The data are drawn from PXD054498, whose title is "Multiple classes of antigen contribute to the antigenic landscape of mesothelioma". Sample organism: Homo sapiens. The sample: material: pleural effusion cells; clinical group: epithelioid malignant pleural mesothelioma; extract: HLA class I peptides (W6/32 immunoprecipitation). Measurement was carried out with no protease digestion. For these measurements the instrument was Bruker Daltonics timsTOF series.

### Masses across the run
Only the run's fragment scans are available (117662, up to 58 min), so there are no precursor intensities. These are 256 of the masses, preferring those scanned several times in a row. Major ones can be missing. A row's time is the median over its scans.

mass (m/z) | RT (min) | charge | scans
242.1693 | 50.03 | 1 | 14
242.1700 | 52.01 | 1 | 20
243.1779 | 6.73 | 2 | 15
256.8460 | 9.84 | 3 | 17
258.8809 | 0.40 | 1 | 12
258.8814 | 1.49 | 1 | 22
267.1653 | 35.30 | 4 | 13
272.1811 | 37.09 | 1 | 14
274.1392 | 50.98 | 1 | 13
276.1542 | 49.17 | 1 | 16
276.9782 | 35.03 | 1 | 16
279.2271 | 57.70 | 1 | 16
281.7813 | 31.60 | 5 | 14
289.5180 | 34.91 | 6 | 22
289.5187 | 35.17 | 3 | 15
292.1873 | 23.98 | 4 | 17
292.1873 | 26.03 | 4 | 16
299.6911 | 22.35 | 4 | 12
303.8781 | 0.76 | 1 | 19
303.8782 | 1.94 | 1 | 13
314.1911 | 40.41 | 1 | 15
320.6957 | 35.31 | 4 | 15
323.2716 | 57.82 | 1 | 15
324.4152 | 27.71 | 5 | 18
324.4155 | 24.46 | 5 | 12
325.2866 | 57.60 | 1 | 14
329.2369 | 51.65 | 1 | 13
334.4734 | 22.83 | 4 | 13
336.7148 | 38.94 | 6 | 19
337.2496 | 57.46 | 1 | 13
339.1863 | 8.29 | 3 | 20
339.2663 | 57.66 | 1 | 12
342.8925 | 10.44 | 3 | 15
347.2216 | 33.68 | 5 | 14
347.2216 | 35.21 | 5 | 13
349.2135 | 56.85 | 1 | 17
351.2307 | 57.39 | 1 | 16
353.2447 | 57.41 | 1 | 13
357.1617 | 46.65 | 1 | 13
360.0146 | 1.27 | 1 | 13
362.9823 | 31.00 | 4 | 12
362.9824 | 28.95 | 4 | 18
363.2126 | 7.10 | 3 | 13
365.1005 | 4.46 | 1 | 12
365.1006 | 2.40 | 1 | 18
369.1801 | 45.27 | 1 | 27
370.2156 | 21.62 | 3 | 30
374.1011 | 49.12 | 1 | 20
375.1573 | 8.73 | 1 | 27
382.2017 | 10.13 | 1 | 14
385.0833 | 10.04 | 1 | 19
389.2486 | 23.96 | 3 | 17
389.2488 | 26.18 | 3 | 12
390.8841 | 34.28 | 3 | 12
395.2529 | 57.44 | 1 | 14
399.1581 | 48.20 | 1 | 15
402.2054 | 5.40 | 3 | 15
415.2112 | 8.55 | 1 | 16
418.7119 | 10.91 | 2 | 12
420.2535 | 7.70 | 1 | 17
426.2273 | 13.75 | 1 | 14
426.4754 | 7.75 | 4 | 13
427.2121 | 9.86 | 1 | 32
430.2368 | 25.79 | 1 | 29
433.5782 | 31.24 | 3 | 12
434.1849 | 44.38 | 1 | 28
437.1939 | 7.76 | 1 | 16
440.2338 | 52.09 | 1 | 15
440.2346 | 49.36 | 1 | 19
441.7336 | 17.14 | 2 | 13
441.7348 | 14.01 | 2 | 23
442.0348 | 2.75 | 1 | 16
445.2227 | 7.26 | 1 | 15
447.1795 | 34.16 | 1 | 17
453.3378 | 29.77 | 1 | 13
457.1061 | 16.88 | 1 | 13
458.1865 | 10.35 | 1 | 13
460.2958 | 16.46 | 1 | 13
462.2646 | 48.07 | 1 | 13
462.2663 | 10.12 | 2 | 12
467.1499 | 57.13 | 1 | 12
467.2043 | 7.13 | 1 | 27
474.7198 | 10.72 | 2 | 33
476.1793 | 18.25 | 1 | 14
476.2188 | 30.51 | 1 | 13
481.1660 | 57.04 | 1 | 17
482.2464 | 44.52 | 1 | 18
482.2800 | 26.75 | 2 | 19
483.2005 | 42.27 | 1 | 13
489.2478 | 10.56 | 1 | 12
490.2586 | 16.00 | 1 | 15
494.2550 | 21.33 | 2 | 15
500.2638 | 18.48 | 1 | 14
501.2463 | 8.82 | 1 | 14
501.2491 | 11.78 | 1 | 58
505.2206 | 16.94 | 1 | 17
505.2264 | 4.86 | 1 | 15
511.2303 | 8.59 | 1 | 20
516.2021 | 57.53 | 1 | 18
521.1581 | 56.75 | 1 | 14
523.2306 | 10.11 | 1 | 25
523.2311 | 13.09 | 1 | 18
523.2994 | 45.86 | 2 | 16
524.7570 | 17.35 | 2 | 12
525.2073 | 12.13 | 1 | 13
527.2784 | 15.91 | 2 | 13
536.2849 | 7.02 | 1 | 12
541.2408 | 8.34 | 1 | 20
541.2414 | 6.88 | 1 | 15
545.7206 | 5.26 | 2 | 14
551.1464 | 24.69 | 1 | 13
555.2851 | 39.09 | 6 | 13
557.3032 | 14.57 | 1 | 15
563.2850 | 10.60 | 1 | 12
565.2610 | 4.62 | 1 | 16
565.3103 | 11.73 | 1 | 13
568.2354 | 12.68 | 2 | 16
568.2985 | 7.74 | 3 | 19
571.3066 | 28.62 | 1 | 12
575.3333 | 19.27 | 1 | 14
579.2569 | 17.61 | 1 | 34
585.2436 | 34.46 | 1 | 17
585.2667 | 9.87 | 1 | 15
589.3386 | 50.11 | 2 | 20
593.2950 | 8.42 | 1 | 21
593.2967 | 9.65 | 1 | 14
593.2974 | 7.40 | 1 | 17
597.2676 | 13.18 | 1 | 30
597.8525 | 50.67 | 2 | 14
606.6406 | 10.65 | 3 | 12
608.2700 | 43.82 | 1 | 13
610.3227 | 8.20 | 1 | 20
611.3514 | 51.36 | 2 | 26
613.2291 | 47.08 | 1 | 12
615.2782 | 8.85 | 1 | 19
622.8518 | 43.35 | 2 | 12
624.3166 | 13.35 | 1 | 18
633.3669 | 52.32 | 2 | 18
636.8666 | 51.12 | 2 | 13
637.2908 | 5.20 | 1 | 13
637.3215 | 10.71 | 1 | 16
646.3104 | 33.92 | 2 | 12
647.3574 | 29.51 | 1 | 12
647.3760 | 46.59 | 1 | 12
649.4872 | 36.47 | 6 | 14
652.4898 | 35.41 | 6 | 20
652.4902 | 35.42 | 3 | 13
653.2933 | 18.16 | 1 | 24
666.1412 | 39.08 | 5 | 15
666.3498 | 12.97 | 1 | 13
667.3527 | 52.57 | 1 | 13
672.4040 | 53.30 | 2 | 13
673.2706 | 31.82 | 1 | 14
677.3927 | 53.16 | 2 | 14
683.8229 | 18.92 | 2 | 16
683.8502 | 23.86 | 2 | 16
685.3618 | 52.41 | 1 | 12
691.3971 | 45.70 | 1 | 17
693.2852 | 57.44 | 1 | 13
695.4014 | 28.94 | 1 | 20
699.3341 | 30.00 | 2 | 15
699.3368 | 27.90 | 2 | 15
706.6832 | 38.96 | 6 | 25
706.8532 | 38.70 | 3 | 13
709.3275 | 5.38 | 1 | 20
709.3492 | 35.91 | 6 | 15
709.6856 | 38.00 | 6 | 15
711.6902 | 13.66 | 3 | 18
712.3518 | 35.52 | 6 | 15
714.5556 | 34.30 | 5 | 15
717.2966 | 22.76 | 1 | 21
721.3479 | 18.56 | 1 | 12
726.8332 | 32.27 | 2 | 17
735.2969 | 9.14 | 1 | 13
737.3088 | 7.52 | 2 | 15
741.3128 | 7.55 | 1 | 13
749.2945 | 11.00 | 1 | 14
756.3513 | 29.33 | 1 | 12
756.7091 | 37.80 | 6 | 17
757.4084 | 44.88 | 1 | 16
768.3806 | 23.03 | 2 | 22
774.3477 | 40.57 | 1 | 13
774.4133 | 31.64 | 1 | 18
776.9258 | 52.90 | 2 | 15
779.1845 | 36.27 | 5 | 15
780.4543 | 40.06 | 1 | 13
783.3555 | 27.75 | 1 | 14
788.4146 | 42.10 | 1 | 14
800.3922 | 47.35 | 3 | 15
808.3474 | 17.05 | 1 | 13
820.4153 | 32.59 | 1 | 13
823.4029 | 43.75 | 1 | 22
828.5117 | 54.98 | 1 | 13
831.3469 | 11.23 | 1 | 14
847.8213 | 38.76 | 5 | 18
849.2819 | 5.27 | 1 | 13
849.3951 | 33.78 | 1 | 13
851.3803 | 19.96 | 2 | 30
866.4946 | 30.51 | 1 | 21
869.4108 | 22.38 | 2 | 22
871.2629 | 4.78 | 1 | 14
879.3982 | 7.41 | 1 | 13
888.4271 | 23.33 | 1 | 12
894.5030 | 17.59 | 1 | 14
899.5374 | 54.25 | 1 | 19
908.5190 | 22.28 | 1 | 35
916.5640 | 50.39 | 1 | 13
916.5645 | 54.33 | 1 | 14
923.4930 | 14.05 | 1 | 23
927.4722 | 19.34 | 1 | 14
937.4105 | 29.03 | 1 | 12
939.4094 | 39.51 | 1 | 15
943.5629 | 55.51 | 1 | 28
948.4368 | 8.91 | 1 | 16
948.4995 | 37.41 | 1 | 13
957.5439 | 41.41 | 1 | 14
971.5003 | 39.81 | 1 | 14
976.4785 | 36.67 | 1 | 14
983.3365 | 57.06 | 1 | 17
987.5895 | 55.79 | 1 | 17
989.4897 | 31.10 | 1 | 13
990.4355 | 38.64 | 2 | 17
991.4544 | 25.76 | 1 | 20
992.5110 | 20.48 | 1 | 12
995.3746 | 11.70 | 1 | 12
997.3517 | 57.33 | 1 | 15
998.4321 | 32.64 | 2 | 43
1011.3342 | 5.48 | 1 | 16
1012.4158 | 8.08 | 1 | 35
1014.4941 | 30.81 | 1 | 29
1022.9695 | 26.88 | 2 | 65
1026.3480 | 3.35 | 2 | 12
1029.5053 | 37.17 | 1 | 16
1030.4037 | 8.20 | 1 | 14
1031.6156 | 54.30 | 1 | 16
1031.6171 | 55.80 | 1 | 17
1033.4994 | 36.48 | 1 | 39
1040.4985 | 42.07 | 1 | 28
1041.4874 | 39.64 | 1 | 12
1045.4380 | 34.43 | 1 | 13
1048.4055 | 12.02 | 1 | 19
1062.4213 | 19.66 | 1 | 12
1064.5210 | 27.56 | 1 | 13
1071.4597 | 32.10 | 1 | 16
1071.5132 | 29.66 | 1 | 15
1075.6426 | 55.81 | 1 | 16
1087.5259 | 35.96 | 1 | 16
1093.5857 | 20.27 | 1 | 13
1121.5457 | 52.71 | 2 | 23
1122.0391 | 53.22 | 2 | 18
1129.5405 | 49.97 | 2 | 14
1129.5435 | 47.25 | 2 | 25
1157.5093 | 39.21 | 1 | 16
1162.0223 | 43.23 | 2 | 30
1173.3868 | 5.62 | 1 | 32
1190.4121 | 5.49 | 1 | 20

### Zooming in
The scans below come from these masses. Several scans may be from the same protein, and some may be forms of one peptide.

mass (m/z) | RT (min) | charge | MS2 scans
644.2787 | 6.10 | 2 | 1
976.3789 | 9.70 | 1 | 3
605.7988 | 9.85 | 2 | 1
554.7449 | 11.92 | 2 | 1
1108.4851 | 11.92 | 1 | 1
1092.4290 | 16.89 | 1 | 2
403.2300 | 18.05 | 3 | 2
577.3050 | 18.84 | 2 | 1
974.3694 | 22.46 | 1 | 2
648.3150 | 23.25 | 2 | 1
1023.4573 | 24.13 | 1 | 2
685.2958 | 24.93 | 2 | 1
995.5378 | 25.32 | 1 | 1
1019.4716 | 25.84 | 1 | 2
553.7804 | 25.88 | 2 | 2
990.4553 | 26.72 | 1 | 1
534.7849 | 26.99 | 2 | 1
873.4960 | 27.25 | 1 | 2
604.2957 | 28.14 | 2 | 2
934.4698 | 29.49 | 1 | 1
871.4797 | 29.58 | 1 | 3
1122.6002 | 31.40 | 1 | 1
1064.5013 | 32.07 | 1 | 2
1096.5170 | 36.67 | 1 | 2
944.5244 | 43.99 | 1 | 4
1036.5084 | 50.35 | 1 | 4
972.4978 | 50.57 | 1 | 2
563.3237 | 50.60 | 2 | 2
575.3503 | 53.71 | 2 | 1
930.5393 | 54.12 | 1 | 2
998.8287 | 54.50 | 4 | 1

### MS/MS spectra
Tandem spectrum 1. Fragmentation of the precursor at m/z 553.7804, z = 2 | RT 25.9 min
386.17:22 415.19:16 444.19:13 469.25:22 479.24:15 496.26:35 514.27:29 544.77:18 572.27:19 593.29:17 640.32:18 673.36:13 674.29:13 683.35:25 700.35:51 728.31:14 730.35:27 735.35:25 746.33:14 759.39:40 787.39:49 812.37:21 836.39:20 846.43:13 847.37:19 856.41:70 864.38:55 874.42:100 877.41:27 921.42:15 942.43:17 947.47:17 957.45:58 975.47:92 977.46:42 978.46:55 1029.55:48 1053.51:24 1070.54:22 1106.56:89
Peptide candidates: {"KTFHWSSTL": "99%"}
From: Zinc finger protein 91 (ZNF91, Q05481)
Peak identities: 593.29 (y5), 730.35 (y6), 877.41 (y7), 978.46 (y8), 514.27 (b4), 700.35 (b5), 787.39 (b6), 874.42 (b7), 975.47 (b8), 496.26 (b4-H2O), 856.41 (b7-H2O), 957.45 (b8-H2O), 759.39 (a6), 846.43 (a7), 947.47 (a8), 544.77 (prec-H2O^2), 1106.56 (prec), 572.27 (TFHW internal)

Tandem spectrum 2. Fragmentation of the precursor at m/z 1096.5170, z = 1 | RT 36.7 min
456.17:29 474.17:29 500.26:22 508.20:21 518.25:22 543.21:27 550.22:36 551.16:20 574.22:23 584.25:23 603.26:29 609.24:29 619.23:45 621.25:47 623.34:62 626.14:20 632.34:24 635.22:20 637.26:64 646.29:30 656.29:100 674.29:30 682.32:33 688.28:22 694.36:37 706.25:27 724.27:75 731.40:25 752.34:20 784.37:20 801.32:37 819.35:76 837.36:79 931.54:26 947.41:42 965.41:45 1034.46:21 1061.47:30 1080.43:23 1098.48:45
Peptide candidates: {"GEDTAYSLQL": "99%"}
From: Angiopoietin-related protein 4 (ANGPTL4, Q9BY76)
Peak identities: 623.34 (y5), 694.36 (y6), 474.17 (b5), 637.26 (b6), 724.27 (b7), 837.36 (b8), 965.41 (b9), 456.17 (b5-H2O), 619.23 (b6-H2O), 706.25 (b7-H2O), 819.35 (b8-H2O), 947.41 (b9-H2O), 609.24 (a6)

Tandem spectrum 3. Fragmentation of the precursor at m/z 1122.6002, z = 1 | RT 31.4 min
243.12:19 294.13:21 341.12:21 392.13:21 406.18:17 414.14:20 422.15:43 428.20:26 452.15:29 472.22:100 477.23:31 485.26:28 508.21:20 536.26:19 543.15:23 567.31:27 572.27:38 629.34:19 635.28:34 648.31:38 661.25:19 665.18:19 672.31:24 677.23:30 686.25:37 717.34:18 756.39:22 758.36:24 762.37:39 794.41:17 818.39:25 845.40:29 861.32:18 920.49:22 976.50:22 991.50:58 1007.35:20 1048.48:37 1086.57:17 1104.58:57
Peptide candidates: {"YEEILNTKL": "95%"}
From: Akirin-2 (AKIRIN2, Q53H80)
Peak identities: 422.15 (b3), 648.31 (b5), 762.37 (b6), 991.50 (b8), 845.40 (b7-H2O), 1104.58 (prec-H2O), 485.26 (EEIL internal)

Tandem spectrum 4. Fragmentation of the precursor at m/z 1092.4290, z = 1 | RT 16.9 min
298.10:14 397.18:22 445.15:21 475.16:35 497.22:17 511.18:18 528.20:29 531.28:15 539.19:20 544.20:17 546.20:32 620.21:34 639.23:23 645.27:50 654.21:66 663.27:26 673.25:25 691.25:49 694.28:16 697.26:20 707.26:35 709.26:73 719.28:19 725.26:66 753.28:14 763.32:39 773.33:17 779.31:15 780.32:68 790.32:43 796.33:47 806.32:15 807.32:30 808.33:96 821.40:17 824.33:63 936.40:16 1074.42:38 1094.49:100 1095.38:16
Peptide candidates: {"ANDTGSYVCY": "85%", "something else": "15%"}
From: Vascular endothelial growth factor receptor 3 (FLT4, P35916)
Peak identities: 691.25 (y6), 546.20 (b6), 709.26 (b7), 808.33 (b8), 673.25 (y6-H2O), 528.20 (b6-H2O), 790.32 (b8-H2O), 1074.42 (prec-H2O)

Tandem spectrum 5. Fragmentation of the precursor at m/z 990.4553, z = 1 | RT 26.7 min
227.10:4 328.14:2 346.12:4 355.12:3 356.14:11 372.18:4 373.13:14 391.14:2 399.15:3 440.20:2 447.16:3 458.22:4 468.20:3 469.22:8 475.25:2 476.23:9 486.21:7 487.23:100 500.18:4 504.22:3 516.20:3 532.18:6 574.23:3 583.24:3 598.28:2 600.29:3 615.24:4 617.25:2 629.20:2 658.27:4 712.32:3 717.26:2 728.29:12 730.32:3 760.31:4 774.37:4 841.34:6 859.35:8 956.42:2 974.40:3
Peptide candidates: {"SESSIPEEL": "99%"}
From: Centrosome-associated protein 350 (CEP350, Q5VT06)
Peak identities: 487.23 (y4), 774.37 (y7), 391.14 (b4), 504.22 (b5), 730.32 (b7), 859.35 (b8), 469.22 (y4-H2O), 373.13 (b4-H2O), 486.21 (b5-H2O), 712.32 (b7-H2O), 841.34 (b8-H2O), 476.23 (a5), 227.10 (PE internal), 356.14 (PEE internal)

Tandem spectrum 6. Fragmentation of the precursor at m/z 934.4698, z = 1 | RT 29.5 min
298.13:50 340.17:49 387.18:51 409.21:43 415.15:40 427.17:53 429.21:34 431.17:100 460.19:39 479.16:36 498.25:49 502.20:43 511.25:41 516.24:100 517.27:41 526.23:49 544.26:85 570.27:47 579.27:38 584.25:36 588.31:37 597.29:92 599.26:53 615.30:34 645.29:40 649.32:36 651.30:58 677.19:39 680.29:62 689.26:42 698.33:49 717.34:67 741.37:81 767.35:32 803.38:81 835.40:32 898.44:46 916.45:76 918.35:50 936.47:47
Peptide candidates: {"VEDSLATSL": "98%"}
From: Bromodomain and WD repeat-containing protein 1 (BRWD1, Q9NSI6)
Peak identities: 835.40 (y8), 431.17 (b4), 544.26 (b5), 615.30 (b6), 803.38 (b8), 597.29 (b6-H2O), 698.33 (b7-H2O), 916.45 (prec-H2O), 387.18 (DSLA internal)

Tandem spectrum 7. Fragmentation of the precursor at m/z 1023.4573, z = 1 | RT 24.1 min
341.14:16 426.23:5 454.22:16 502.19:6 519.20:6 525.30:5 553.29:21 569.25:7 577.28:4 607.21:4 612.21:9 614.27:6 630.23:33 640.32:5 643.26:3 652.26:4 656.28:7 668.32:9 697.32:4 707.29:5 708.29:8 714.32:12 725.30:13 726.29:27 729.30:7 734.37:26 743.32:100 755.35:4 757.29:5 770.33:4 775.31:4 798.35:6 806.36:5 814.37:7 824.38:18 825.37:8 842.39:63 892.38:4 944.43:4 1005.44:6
Peptide candidates: {"SSDPDQLVY": "99%"}
From: Integrin alpha-7 (ITGA7, Q13683)
Peak identities: 734.37 (y6), 630.23 (b6), 743.32 (b7), 842.39 (b8), 725.30 (b7-H2O), 726.29 (b7-NH3), 824.38 (b8-H2O), 1005.44 (prec-H2O), 341.14 (PDQ internal), 454.22 (PDQL internal), 553.29 (PDQLV internal), 825.37 (b8-H2O M+1)

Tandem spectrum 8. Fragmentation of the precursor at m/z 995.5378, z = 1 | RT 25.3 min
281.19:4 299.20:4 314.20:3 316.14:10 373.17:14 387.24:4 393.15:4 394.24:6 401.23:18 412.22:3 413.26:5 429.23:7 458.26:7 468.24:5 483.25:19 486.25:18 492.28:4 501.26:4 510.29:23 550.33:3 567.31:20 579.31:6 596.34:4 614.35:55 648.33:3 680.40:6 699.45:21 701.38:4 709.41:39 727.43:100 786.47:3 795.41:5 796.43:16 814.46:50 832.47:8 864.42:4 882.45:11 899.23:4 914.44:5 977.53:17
Peptide candidates: {"LSDLGKLSY": "99%"}
From: Histone acetyltransferase KAT8 (KAT8, Q9H7Z6)
Peak identities: 510.29 (y4), 567.31 (y5), 680.40 (y6), 795.41 (y7), 882.45 (y8), 316.14 (b3), 429.23 (b4), 486.25 (b5), 614.35 (b6), 727.43 (b7), 814.46 (b8), 492.28 (y4-H2O), 864.42 (y8-H2O), 468.24 (b5-H2O), 596.34 (b6-H2O), 709.41 (b7-H2O), 796.43 (b8-H2O), 401.23 (a4), 458.26 (a5), 786.47 (a8), 977.53 (prec-H2O), 299.20 (LGK internal), 373.17 (SDLG internal)

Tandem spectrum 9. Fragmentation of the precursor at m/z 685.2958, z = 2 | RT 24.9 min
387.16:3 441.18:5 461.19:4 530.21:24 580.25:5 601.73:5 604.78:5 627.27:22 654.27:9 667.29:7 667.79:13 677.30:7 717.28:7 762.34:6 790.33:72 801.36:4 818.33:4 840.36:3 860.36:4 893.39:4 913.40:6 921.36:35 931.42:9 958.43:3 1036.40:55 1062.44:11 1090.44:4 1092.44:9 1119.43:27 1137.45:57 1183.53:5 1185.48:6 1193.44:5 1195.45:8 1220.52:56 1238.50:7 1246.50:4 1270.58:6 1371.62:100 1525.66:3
Peptide candidates: {"REEDPYMDTTL": "99%"}
From: BLOC-2 complex member HPS3 (HPS3, Q969F9)
Peak identities: 580.25 (y5), 840.36 (y7), 530.21 (b4), 627.27 (b5), 790.33 (b6), 921.36 (b7), 461.19 (b7^2), 1036.40 (b8), 1137.45 (b9), 1238.50 (b10), 1195.45 (y10-H2O), 387.16 (b6-NH3^2), 1119.43 (b9-H2O), 762.34 (a6)

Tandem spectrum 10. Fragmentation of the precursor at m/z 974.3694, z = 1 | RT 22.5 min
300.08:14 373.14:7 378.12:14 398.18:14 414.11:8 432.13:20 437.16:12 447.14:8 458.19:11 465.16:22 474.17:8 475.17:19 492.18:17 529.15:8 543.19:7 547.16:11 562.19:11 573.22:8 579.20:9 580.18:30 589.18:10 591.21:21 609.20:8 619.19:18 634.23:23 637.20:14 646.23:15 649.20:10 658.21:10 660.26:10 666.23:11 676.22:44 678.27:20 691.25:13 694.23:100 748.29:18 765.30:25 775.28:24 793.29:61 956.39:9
Peptide candidates: {"DSDFDGGVY": "99%"}
From: Ubiquitin-conjugating enzyme E2 J1 (UBE2J1, Q9Y385)
Peak identities: 465.16 (b4), 580.18 (b5), 637.20 (b6), 694.23 (b7), 793.29 (b8), 447.14 (b4-H2O), 619.19 (b6-H2O), 676.22 (b7-H2O), 775.28 (b8-H2O), 437.16 (a4), 609.20 (a6), 666.23 (a7), 765.30 (a8), 378.12 (DFD internal)

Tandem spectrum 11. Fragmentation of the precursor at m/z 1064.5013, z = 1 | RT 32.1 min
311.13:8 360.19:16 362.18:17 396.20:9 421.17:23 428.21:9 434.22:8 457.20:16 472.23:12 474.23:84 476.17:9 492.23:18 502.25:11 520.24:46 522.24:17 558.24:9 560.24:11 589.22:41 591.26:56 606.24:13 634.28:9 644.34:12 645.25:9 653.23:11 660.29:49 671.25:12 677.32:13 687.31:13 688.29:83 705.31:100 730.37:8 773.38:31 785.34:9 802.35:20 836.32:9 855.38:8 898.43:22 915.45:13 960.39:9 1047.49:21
Peptide candidates: {"YQEVANPLM": "99%"}
From: Inter-alpha-trypsin inhibitor heavy chain H4 (ITIH4, Q3T052, Bos taurus), a common contaminant
Peak identities: 360.19 (y3), 474.23 (y4), 644.34 (y6), 773.38 (y7), 421.17 (b3), 520.24 (b4), 705.31 (b6), 915.45 (b8), 687.31 (b6-H2O), 688.29 (b6-NH3), 785.34 (b7-NH3), 898.43 (b8-NH3), 677.32 (a6), 428.21 (QEVA internal)

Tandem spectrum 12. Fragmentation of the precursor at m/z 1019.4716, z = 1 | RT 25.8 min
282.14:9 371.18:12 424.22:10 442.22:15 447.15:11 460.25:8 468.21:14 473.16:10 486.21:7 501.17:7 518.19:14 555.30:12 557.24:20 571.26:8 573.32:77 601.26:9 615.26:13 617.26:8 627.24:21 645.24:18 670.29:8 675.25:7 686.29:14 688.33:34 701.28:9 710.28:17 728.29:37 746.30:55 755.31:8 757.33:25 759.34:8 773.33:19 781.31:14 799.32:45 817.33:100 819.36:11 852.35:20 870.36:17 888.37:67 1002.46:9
Peptide candidates: {"AEMDPTTAAL": "99%"}
From: Histone acetyltransferase KAT8 (KAT8, Q9H7Z6)
Peak identities: 573.32 (y6), 688.33 (y7), 819.36 (y8), 447.15 (b4), 645.24 (b6), 746.30 (b7), 817.33 (b8), 888.37 (b9), 555.30 (y6-H2O), 627.24 (b6-H2O), 728.29 (b7-H2O), 799.32 (b8-H2O), 870.36 (b9-H2O), 617.26 (a6), 1002.46 (prec-NH3), 371.18 (PTTA internal), 442.22 (PTTAA internal), 473.16 (EMDP internal)

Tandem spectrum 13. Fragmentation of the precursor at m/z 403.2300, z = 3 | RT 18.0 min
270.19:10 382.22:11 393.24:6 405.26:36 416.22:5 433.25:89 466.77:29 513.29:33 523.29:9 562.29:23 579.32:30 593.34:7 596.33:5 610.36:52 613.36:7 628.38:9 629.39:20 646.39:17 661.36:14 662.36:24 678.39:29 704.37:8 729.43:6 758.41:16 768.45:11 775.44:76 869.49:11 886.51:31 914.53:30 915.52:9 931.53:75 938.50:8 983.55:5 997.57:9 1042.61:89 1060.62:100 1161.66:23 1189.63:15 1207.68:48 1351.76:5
Peptide candidates: {"RLYPVREKF": "99%"}
From: Probable ATP-dependent RNA helicase DHX40 (DHX40, Q8IX18)
Peak identities: 579.32 (y4), 678.39 (y5), 775.44 (y6), 938.50 (y7), 270.19 (b2), 433.25 (b3), 629.39 (b5), 393.24 (b6^2), 914.53 (b7), 1042.61 (b8), 562.29 (y4-NH3), 661.36 (y5-NH3), 758.41 (y6-NH3), 416.22 (b3-NH3), 768.45 (b6-NH3), 405.26 (a3), 886.51 (a7), 1207.68 (prec), 610.36 (PVREK internal), 915.52 (b7 M+1)

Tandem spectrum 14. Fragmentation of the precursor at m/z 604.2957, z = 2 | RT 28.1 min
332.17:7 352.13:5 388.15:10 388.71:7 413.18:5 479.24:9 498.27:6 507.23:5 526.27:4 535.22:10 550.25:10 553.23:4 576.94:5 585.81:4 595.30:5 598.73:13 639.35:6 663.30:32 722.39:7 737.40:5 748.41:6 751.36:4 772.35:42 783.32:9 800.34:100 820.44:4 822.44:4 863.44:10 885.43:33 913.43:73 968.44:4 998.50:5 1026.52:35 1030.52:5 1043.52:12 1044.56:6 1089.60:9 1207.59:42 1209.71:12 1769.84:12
Peptide candidates: {"YSHFQHLLY": "99%"}
From: BLOC-2 complex member HPS3 (HPS3, Q969F9)
Peak identities: 820.44 (y6), 479.24 (y7^2), 1044.56 (y8), 388.15 (b3), 535.22 (b4), 663.30 (b5), 800.34 (b6), 913.43 (b7), 1026.52 (b8), 783.32 (b6-NH3), 507.23 (a4), 772.35 (a6), 885.43 (a7), 998.50 (a8), 595.30 (prec-H2O^2), 1207.59 (prec), 550.25 (HFQH internal)

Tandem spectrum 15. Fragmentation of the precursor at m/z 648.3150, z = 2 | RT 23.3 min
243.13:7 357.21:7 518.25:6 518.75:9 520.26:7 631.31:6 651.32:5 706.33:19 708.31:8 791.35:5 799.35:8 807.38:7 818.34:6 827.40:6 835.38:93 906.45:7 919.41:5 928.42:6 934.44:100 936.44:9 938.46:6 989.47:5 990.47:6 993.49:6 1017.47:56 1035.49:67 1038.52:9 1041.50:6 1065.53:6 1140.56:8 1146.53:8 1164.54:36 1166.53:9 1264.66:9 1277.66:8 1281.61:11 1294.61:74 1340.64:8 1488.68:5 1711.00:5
Peptide candidates: {"KEVYEGEVTEL": "99%"}
From: RuvB-like 1 (RUVBL1, Q9Y265)
Peak identities: 1038.52 (y9), 357.21 (b3), 520.26 (b4), 706.33 (b6), 835.38 (b7), 934.44 (b8), 1035.49 (b9), 518.25 (b9^2), 1164.54 (b10), 243.13 (y2-H2O), 631.31 (b5-H2O), 818.34 (b7-NH3), 1017.47 (b9-H2O), 1146.53 (b10-H2O), 807.38 (a7), 906.45 (a8)

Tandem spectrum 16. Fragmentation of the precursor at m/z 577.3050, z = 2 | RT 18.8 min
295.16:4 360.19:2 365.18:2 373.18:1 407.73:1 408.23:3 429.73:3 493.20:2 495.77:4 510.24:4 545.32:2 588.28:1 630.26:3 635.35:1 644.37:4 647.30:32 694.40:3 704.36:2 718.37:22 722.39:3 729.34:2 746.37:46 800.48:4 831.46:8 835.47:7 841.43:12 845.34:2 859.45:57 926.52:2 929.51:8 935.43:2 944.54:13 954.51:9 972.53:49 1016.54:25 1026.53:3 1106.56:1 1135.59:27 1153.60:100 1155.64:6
Peptide candidates: {"HSERHVLLY": "99%"}
From: Histone deacetylase 7 (HDAC7, Q8WUI4)
Peak identities: 295.16 (y2), 644.37 (y5), 800.48 (y6), 929.51 (y7), 1016.54 (y8), 510.24 (b4), 647.30 (b5), 746.37 (b6), 859.45 (b7), 972.53 (b8), 493.20 (b4-NH3), 630.26 (b5-NH3), 729.34 (b6-NH3), 365.18 (b6-NH3^2), 841.43 (b7-H2O), 954.51 (b8-H2O), 718.37 (a6), 831.46 (a7), 944.54 (a8), 1153.60 (prec), 373.18 (SER internal)

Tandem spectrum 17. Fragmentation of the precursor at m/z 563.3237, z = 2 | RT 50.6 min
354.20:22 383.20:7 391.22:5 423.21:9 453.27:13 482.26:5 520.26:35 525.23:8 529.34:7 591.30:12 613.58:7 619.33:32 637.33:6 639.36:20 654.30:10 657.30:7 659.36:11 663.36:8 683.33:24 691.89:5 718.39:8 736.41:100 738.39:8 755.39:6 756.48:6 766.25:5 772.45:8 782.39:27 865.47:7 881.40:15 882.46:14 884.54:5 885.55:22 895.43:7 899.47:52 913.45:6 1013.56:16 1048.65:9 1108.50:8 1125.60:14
Peptide candidates: {"LIYPWVHVV": "99%"}
From: BLOC-2 complex member HPS3 (HPS3, Q969F9)
Peak identities: 354.20 (y3), 453.27 (y4), 639.36 (y5), 736.41 (y6), 899.47 (y7), 772.45 (b6), 423.21 (WVH internal), 520.26 (PWVH internal), 619.33 (PWVHV internal)

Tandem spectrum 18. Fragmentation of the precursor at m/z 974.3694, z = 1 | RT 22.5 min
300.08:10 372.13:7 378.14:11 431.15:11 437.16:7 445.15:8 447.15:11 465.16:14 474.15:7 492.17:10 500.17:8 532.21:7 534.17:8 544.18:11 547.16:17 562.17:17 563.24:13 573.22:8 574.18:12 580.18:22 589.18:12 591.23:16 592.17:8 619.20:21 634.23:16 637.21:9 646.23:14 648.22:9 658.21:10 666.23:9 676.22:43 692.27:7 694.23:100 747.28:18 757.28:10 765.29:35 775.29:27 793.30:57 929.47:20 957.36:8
The same precursor as scan 10 and at about the same time. Recurring here: scan 10's b4, b5, b6, b7 and b8.
Peptide candidates: {"DSDFDGGVY": "99%"}
From: Ubiquitin-conjugating enzyme E2 J1 (UBE2J1, Q9Y385)
Peak identities: 465.16 (b4), 580.18 (b5), 637.21 (b6), 694.23 (b7), 793.30 (b8), 447.15 (b4-H2O), 562.17 (b5-H2O), 619.20 (b6-H2O), 676.22 (b7-H2O), 775.29 (b8-H2O), 437.16 (a4), 666.23 (a7), 765.29 (a8), 957.36 (prec-NH3)

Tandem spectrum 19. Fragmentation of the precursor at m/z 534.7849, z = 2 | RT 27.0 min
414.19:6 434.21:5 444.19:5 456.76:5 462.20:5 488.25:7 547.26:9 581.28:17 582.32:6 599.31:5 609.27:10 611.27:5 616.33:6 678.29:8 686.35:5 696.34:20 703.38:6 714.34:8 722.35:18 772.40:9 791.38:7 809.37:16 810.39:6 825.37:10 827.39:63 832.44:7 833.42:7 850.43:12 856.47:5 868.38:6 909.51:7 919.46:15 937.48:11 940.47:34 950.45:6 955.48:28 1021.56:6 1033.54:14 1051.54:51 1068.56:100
Peptide candidates: {"KLMDKSFSI": "99%"}
From: Bromodomain and WD repeat-containing protein 1 (BRWD1, Q9NSI6)
Peak identities: 696.34 (y6), 827.39 (y7), 414.19 (y7^2), 940.47 (y8), 488.25 (b4), 616.33 (b5), 703.38 (b6), 850.43 (b7), 937.48 (b8), 809.37 (y7-H2O), 810.39 (y7-NH3), 599.31 (b5-NH3), 686.35 (b6-NH3), 832.44 (b7-H2O), 833.42 (b7-NH3), 919.46 (b8-H2O), 1068.56 (prec), 462.20 (MDKS internal)

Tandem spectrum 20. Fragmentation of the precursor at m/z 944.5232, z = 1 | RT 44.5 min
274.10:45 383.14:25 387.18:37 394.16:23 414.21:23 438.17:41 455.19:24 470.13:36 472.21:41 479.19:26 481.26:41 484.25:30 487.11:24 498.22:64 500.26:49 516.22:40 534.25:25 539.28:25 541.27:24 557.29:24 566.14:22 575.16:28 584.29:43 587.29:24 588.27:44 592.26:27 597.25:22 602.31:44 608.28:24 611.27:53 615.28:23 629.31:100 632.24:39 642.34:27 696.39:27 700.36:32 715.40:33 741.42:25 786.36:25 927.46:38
Peptide candidates: {"LEASLDALL": "80%", "SADELIAII": "15%"}
From: Mediator of RNA polymerase II transcription subunit 8 (MED8, Q96G25), if the peptide is right
Peak identities (best match): 629.31 (b6), 700.36 (b7)

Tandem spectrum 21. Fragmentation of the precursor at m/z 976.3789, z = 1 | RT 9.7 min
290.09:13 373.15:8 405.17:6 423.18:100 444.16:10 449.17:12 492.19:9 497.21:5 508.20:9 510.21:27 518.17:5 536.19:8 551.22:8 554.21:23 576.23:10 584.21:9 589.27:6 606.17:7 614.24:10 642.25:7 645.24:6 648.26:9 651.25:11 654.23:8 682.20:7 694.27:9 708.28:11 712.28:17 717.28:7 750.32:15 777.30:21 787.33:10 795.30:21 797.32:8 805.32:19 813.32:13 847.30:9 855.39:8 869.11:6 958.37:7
Peptide candidates: {"YTSDSPGSY": "99%"}
From: Nucleus accumbens-associated protein 1 (NACC1, Q96RE7)
Peak identities: 423.18 (y4), 510.21 (y5), 712.28 (y7), 813.32 (y8), 554.21 (b5), 651.25 (b6), 708.28 (b7), 795.30 (b8), 405.17 (y4-H2O), 492.19 (y5-H2O), 694.27 (y7-H2O), 449.17 (b4-H2O), 536.19 (b5-H2O), 777.30 (b8-H2O), 958.37 (prec-H2O), 290.09 (SDS internal)

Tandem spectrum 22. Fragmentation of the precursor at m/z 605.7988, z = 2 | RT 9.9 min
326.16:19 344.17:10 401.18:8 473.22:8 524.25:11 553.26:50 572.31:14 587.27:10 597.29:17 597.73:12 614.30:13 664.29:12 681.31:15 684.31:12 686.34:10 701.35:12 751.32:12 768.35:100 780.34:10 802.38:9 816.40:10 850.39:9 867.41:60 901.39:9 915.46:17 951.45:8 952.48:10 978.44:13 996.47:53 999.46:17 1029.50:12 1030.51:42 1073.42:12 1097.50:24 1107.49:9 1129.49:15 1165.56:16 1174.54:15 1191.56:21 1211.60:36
Peptide candidates: {"LTEVSQKENY": "99%"}
From: Proline-rich nuclear receptor coactivator 1 (PNRC1, Q12796)
Peak identities: 553.26 (y4), 681.31 (y5), 768.35 (y6), 867.41 (y7), 996.47 (y8), 1097.50 (y9), 344.17 (b3), 915.46 (b8), 1029.50 (b9), 664.29 (y5-NH3), 751.32 (y6-NH3), 850.39 (y7-NH3), 978.44 (y8-H2O), 326.16 (b3-H2O), 597.29 (prec-NH3^2), 473.22 (SQKE internal)

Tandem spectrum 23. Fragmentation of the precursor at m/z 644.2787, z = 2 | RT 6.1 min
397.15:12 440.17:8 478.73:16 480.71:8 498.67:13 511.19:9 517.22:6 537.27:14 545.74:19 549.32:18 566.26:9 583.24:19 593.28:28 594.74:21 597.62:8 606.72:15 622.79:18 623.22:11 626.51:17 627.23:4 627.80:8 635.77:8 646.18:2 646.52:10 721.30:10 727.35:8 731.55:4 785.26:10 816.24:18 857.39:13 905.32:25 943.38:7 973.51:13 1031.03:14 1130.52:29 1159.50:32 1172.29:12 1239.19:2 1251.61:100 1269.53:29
Peptide candidates: unidentified

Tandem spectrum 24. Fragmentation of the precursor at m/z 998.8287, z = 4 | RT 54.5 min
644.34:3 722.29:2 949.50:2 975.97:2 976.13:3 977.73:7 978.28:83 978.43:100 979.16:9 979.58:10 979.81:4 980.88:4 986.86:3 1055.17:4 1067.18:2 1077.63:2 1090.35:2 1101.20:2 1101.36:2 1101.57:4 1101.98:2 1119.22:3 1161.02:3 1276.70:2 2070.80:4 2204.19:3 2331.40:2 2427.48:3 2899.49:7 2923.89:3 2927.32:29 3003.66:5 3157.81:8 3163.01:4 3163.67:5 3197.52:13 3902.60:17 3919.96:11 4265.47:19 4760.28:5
Peptide candidates: not identified

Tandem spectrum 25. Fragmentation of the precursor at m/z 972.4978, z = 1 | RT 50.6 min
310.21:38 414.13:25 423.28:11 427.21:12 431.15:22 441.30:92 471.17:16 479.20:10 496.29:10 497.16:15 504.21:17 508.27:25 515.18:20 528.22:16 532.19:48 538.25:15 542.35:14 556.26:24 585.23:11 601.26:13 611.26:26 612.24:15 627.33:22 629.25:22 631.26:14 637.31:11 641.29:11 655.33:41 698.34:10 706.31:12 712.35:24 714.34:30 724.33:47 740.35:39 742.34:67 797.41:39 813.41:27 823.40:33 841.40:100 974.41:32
Peptide candidates: {"WEDTPLVI": "85%", "something else": "15%"}
Peak identities: 441.30 (y4), 542.35 (y5), 431.15 (b3), 532.19 (b4), 629.25 (b5), 742.34 (b6), 841.40 (b7), 724.33 (b6-H2O), 823.40 (b7-H2O), 601.26 (a5), 714.34 (a6), 813.41 (a7), 310.21 (PLV internal), 427.21 (DTPL internal)

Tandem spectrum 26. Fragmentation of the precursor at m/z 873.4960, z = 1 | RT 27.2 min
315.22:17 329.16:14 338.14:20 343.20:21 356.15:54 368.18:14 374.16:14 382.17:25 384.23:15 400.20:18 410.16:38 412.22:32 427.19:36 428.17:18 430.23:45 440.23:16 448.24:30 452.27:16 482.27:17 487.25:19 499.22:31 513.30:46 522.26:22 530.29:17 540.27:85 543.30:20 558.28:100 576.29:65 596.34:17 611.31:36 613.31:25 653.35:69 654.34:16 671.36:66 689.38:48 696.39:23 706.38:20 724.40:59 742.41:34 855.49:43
Peptide candidates: {"AIIQSGTAL": "99%"}
From: Neuroligin-4, X-linked (NLGN4X, Q8N0W4) (or a close relative)
Peak identities: 448.24 (y5), 576.29 (y6), 689.38 (y7), 513.30 (b5), 671.36 (b7), 742.41 (b8), 343.20 (y4-H2O), 430.23 (y5-H2O), 558.28 (y6-H2O), 653.35 (b7-H2O), 654.34 (b7-NH3), 724.40 (b8-H2O), 855.49 (prec-H2O), 374.16 (QSGT internal)

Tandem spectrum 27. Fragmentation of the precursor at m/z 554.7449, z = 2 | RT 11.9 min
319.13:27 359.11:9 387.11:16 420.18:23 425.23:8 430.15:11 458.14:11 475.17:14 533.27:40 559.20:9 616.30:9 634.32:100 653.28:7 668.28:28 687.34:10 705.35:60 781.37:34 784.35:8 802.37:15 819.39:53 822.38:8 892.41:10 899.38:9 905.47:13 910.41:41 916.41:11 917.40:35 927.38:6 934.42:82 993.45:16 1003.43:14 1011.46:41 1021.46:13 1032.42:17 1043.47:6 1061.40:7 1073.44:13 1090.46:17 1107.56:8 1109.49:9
Peptide candidates: {"SSDNATLTHY": "99%"}
From: Protein TASOR 2 (TASOR2, Q5VWN6)
Peak identities: 319.13 (y2), 420.18 (y3), 533.27 (y4), 634.32 (y5), 705.35 (y6), 819.39 (y7), 934.42 (y8), 1021.46 (y9), 475.17 (b5), 927.38 (b9), 616.30 (y5-H2O), 687.34 (y6-H2O), 802.37 (y7-NH3), 916.41 (y8-H2O), 917.40 (y8-NH3), 1003.43 (y9-H2O), 387.11 (b4-NH3), 458.14 (b5-NH3), 559.20 (b6-NH3), 910.41 (b9-NH3)

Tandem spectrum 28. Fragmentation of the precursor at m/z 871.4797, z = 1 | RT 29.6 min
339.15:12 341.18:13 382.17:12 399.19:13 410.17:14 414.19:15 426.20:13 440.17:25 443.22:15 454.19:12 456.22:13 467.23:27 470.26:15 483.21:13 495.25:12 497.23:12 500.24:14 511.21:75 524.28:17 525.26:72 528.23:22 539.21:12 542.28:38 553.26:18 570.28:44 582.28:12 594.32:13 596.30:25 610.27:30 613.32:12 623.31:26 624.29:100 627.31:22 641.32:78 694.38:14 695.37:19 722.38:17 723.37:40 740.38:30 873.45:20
Peptide candidates: {"IENGGVAVL": "99%"}
From: Apoptosis-inducing factor 1, mitochondrial (AIFM1, O95831)
Peak identities: 414.19 (b4), 570.28 (b6), 641.32 (b7), 740.38 (b8), 454.19 (b5-NH3), 553.26 (b6-NH3), 623.31 (b7-H2O), 624.29 (b7-NH3), 722.38 (b8-H2O), 723.37 (b8-NH3), 613.32 (a7)

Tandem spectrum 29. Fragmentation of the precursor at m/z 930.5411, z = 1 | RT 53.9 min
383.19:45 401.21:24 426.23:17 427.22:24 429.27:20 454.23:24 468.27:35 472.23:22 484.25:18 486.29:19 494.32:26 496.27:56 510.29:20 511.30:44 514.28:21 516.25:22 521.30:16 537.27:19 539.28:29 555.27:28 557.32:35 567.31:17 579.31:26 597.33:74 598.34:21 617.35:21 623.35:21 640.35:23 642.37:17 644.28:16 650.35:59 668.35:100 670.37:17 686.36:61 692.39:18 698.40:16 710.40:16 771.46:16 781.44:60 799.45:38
Peptide candidates: {"LEASLATLL": "99%"}
From: Up-regulator of cell proliferation (URGCP, Q8TCY9)
Peak identities: 401.21 (b4), 514.28 (b5), 686.36 (b7), 799.45 (b8), 383.19 (b4-H2O), 496.27 (b5-H2O), 567.31 (b6-H2O), 668.35 (b7-H2O), 781.44 (b8-H2O), 486.29 (a5), 771.46 (a8)

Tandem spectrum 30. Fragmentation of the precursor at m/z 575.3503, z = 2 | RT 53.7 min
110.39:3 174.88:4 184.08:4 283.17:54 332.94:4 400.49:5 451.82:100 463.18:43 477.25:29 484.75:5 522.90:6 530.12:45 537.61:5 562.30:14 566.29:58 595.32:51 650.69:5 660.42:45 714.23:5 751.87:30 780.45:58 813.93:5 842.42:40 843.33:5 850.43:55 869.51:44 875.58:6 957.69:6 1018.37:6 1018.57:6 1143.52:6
Peptide candidates: unknown

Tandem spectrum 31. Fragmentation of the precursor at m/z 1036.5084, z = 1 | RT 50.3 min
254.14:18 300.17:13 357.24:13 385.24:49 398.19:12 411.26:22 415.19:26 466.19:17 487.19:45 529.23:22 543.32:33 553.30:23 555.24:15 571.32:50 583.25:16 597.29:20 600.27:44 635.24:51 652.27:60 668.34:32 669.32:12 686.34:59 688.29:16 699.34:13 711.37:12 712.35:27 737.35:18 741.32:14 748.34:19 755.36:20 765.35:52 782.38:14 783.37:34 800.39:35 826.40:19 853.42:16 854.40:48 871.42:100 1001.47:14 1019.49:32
Peptide candidates: {"ATVLWDNAF": "99%"}
From: Signal transducer and activator of transcription 5A (STAT5A, P42229) (or a close relative)
Peak identities: 466.19 (y4), 652.27 (y5), 765.35 (y6), 385.24 (b4), 571.32 (b5), 686.34 (b6), 800.39 (b7), 871.42 (b8), 635.24 (y5-NH3), 748.34 (y6-NH3), 668.34 (b6-H2O), 782.38 (b7-H2O), 783.37 (b7-NH3), 853.42 (b8-H2O), 854.40 (b8-NH3), 357.24 (a4), 543.32 (a5), 1019.49 (prec-NH3), 300.17 (LW internal), 415.19 (LWD internal), 487.19 (WDNA internal), 529.23 (LWDN internal)

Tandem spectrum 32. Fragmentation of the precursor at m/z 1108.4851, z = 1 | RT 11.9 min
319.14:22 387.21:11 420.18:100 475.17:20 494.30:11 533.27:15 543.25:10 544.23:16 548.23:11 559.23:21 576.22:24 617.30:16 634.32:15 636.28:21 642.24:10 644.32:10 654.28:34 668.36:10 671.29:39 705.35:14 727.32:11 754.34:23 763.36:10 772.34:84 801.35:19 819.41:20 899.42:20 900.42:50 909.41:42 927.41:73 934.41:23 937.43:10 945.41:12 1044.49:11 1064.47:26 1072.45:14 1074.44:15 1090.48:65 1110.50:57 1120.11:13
Same neutral mass as scan 27, in a different charge state and at about the same time. Shared peaks include scan 27's b5, y2, y3, y4, y5, y6, y7 and y8.
Peptide candidates: {"SSDNATLTHY": "99%"}
From: Protein TASOR 2 (TASOR2, Q5VWN6)
Peak identities: 319.14 (y2), 420.18 (y3), 533.27 (y4), 634.32 (y5), 705.35 (y6), 819.41 (y7), 934.41 (y8), 475.17 (b5), 576.22 (b6), 927.41 (b9), 671.29 (b7-H2O), 772.34 (b8-H2O), 909.41 (b9-H2O), 548.23 (a6), 899.42 (a9), 1090.48 (prec-H2O)

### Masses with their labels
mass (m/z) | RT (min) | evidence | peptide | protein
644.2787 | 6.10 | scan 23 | unknown | -
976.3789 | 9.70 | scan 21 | YTSDSPGSY | NACC1
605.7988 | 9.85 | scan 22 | LTEVSQKENY | PNRC1
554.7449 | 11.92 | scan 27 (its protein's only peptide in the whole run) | SSDNATLTHY | TASOR2 (rests on one peptide)
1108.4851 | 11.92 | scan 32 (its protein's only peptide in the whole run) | SSDNATLTHY | TASOR2 (rests on one peptide)
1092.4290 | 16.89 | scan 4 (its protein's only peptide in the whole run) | ANDTGSYVCY | FLT4 (rests on one peptide)
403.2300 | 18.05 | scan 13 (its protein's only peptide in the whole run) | RLYPVREKF | DHX40 (rests on one peptide)
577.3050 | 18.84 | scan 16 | HSERHVLLY | HDAC7
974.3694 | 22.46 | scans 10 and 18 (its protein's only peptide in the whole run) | DSDFDGGVY | UBE2J1 (rests on one peptide)
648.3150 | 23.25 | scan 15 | KEVYEGEVTEL | RUVBL1
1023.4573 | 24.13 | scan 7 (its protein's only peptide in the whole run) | SSDPDQLVY | ITGA7 (rests on one peptide)
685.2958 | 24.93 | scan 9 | REEDPYMDTTL | HPS3
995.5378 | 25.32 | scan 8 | LSDLGKLSY | KAT8
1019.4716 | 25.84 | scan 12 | AEMDPTTAAL | KAT8
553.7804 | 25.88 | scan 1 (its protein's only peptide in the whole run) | KTFHWSSTL | ZNF91 (rests on one peptide)
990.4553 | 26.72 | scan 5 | SESSIPEEL | CEP350
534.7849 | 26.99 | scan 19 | KLMDKSFSI | BRWD1
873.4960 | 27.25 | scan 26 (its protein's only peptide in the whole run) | AIIQSGTAL | NLGN4X (or a close relative) (rests on one peptide)
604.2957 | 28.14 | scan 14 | YSHFQHLLY | HPS3
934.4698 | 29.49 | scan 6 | VEDSLATSL | BRWD1
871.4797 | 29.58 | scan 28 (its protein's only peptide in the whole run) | IENGGVAVL | AIFM1 (rests on one peptide)
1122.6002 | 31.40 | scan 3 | YEEILNTKL | AKIRIN2
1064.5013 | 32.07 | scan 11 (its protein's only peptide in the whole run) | YQEVANPLM | ITIH4 of Bos taurus, a contaminant (rests on one peptide)
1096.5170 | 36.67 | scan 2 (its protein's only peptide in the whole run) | GEDTAYSLQL | ANGPTL4 (rests on one peptide)
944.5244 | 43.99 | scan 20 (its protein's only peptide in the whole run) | LEASLDALL (uncertain) | MED8, if the peptide is right (rests on one peptide)
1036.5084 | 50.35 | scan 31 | ATVLWDNAF | STAT5A (or a close relative)
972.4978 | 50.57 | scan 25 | WEDTPLVI | -
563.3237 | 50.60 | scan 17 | LIYPWVHVV | HPS3
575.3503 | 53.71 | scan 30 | unknown | -
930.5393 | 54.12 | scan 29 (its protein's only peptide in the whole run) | LEASLATLL | URGCP (rests on one peptide)
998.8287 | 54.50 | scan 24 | unknown | -

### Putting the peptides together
- Scans 6 and 19: 2 peptides of Bromodomain and WD repeat-containing protein 1 (BRWD1, Q9NSI6). These scans cover residues 1033-1041 and 1532-1540 of its 2320 residues.
- Scans 8 and 12: 2 peptides of Histone acetyltransferase KAT8 (KAT8, Q9H7Z6). These scans cover residues 157-166 and 353-361 of its 458 residues.
- Scans 9, 14 and 17: 3 peptides of BLOC-2 complex member HPS3 (HPS3, Q969F9). These scans cover residues 286-294, 404-414 and 836-844 of its 1004 residues.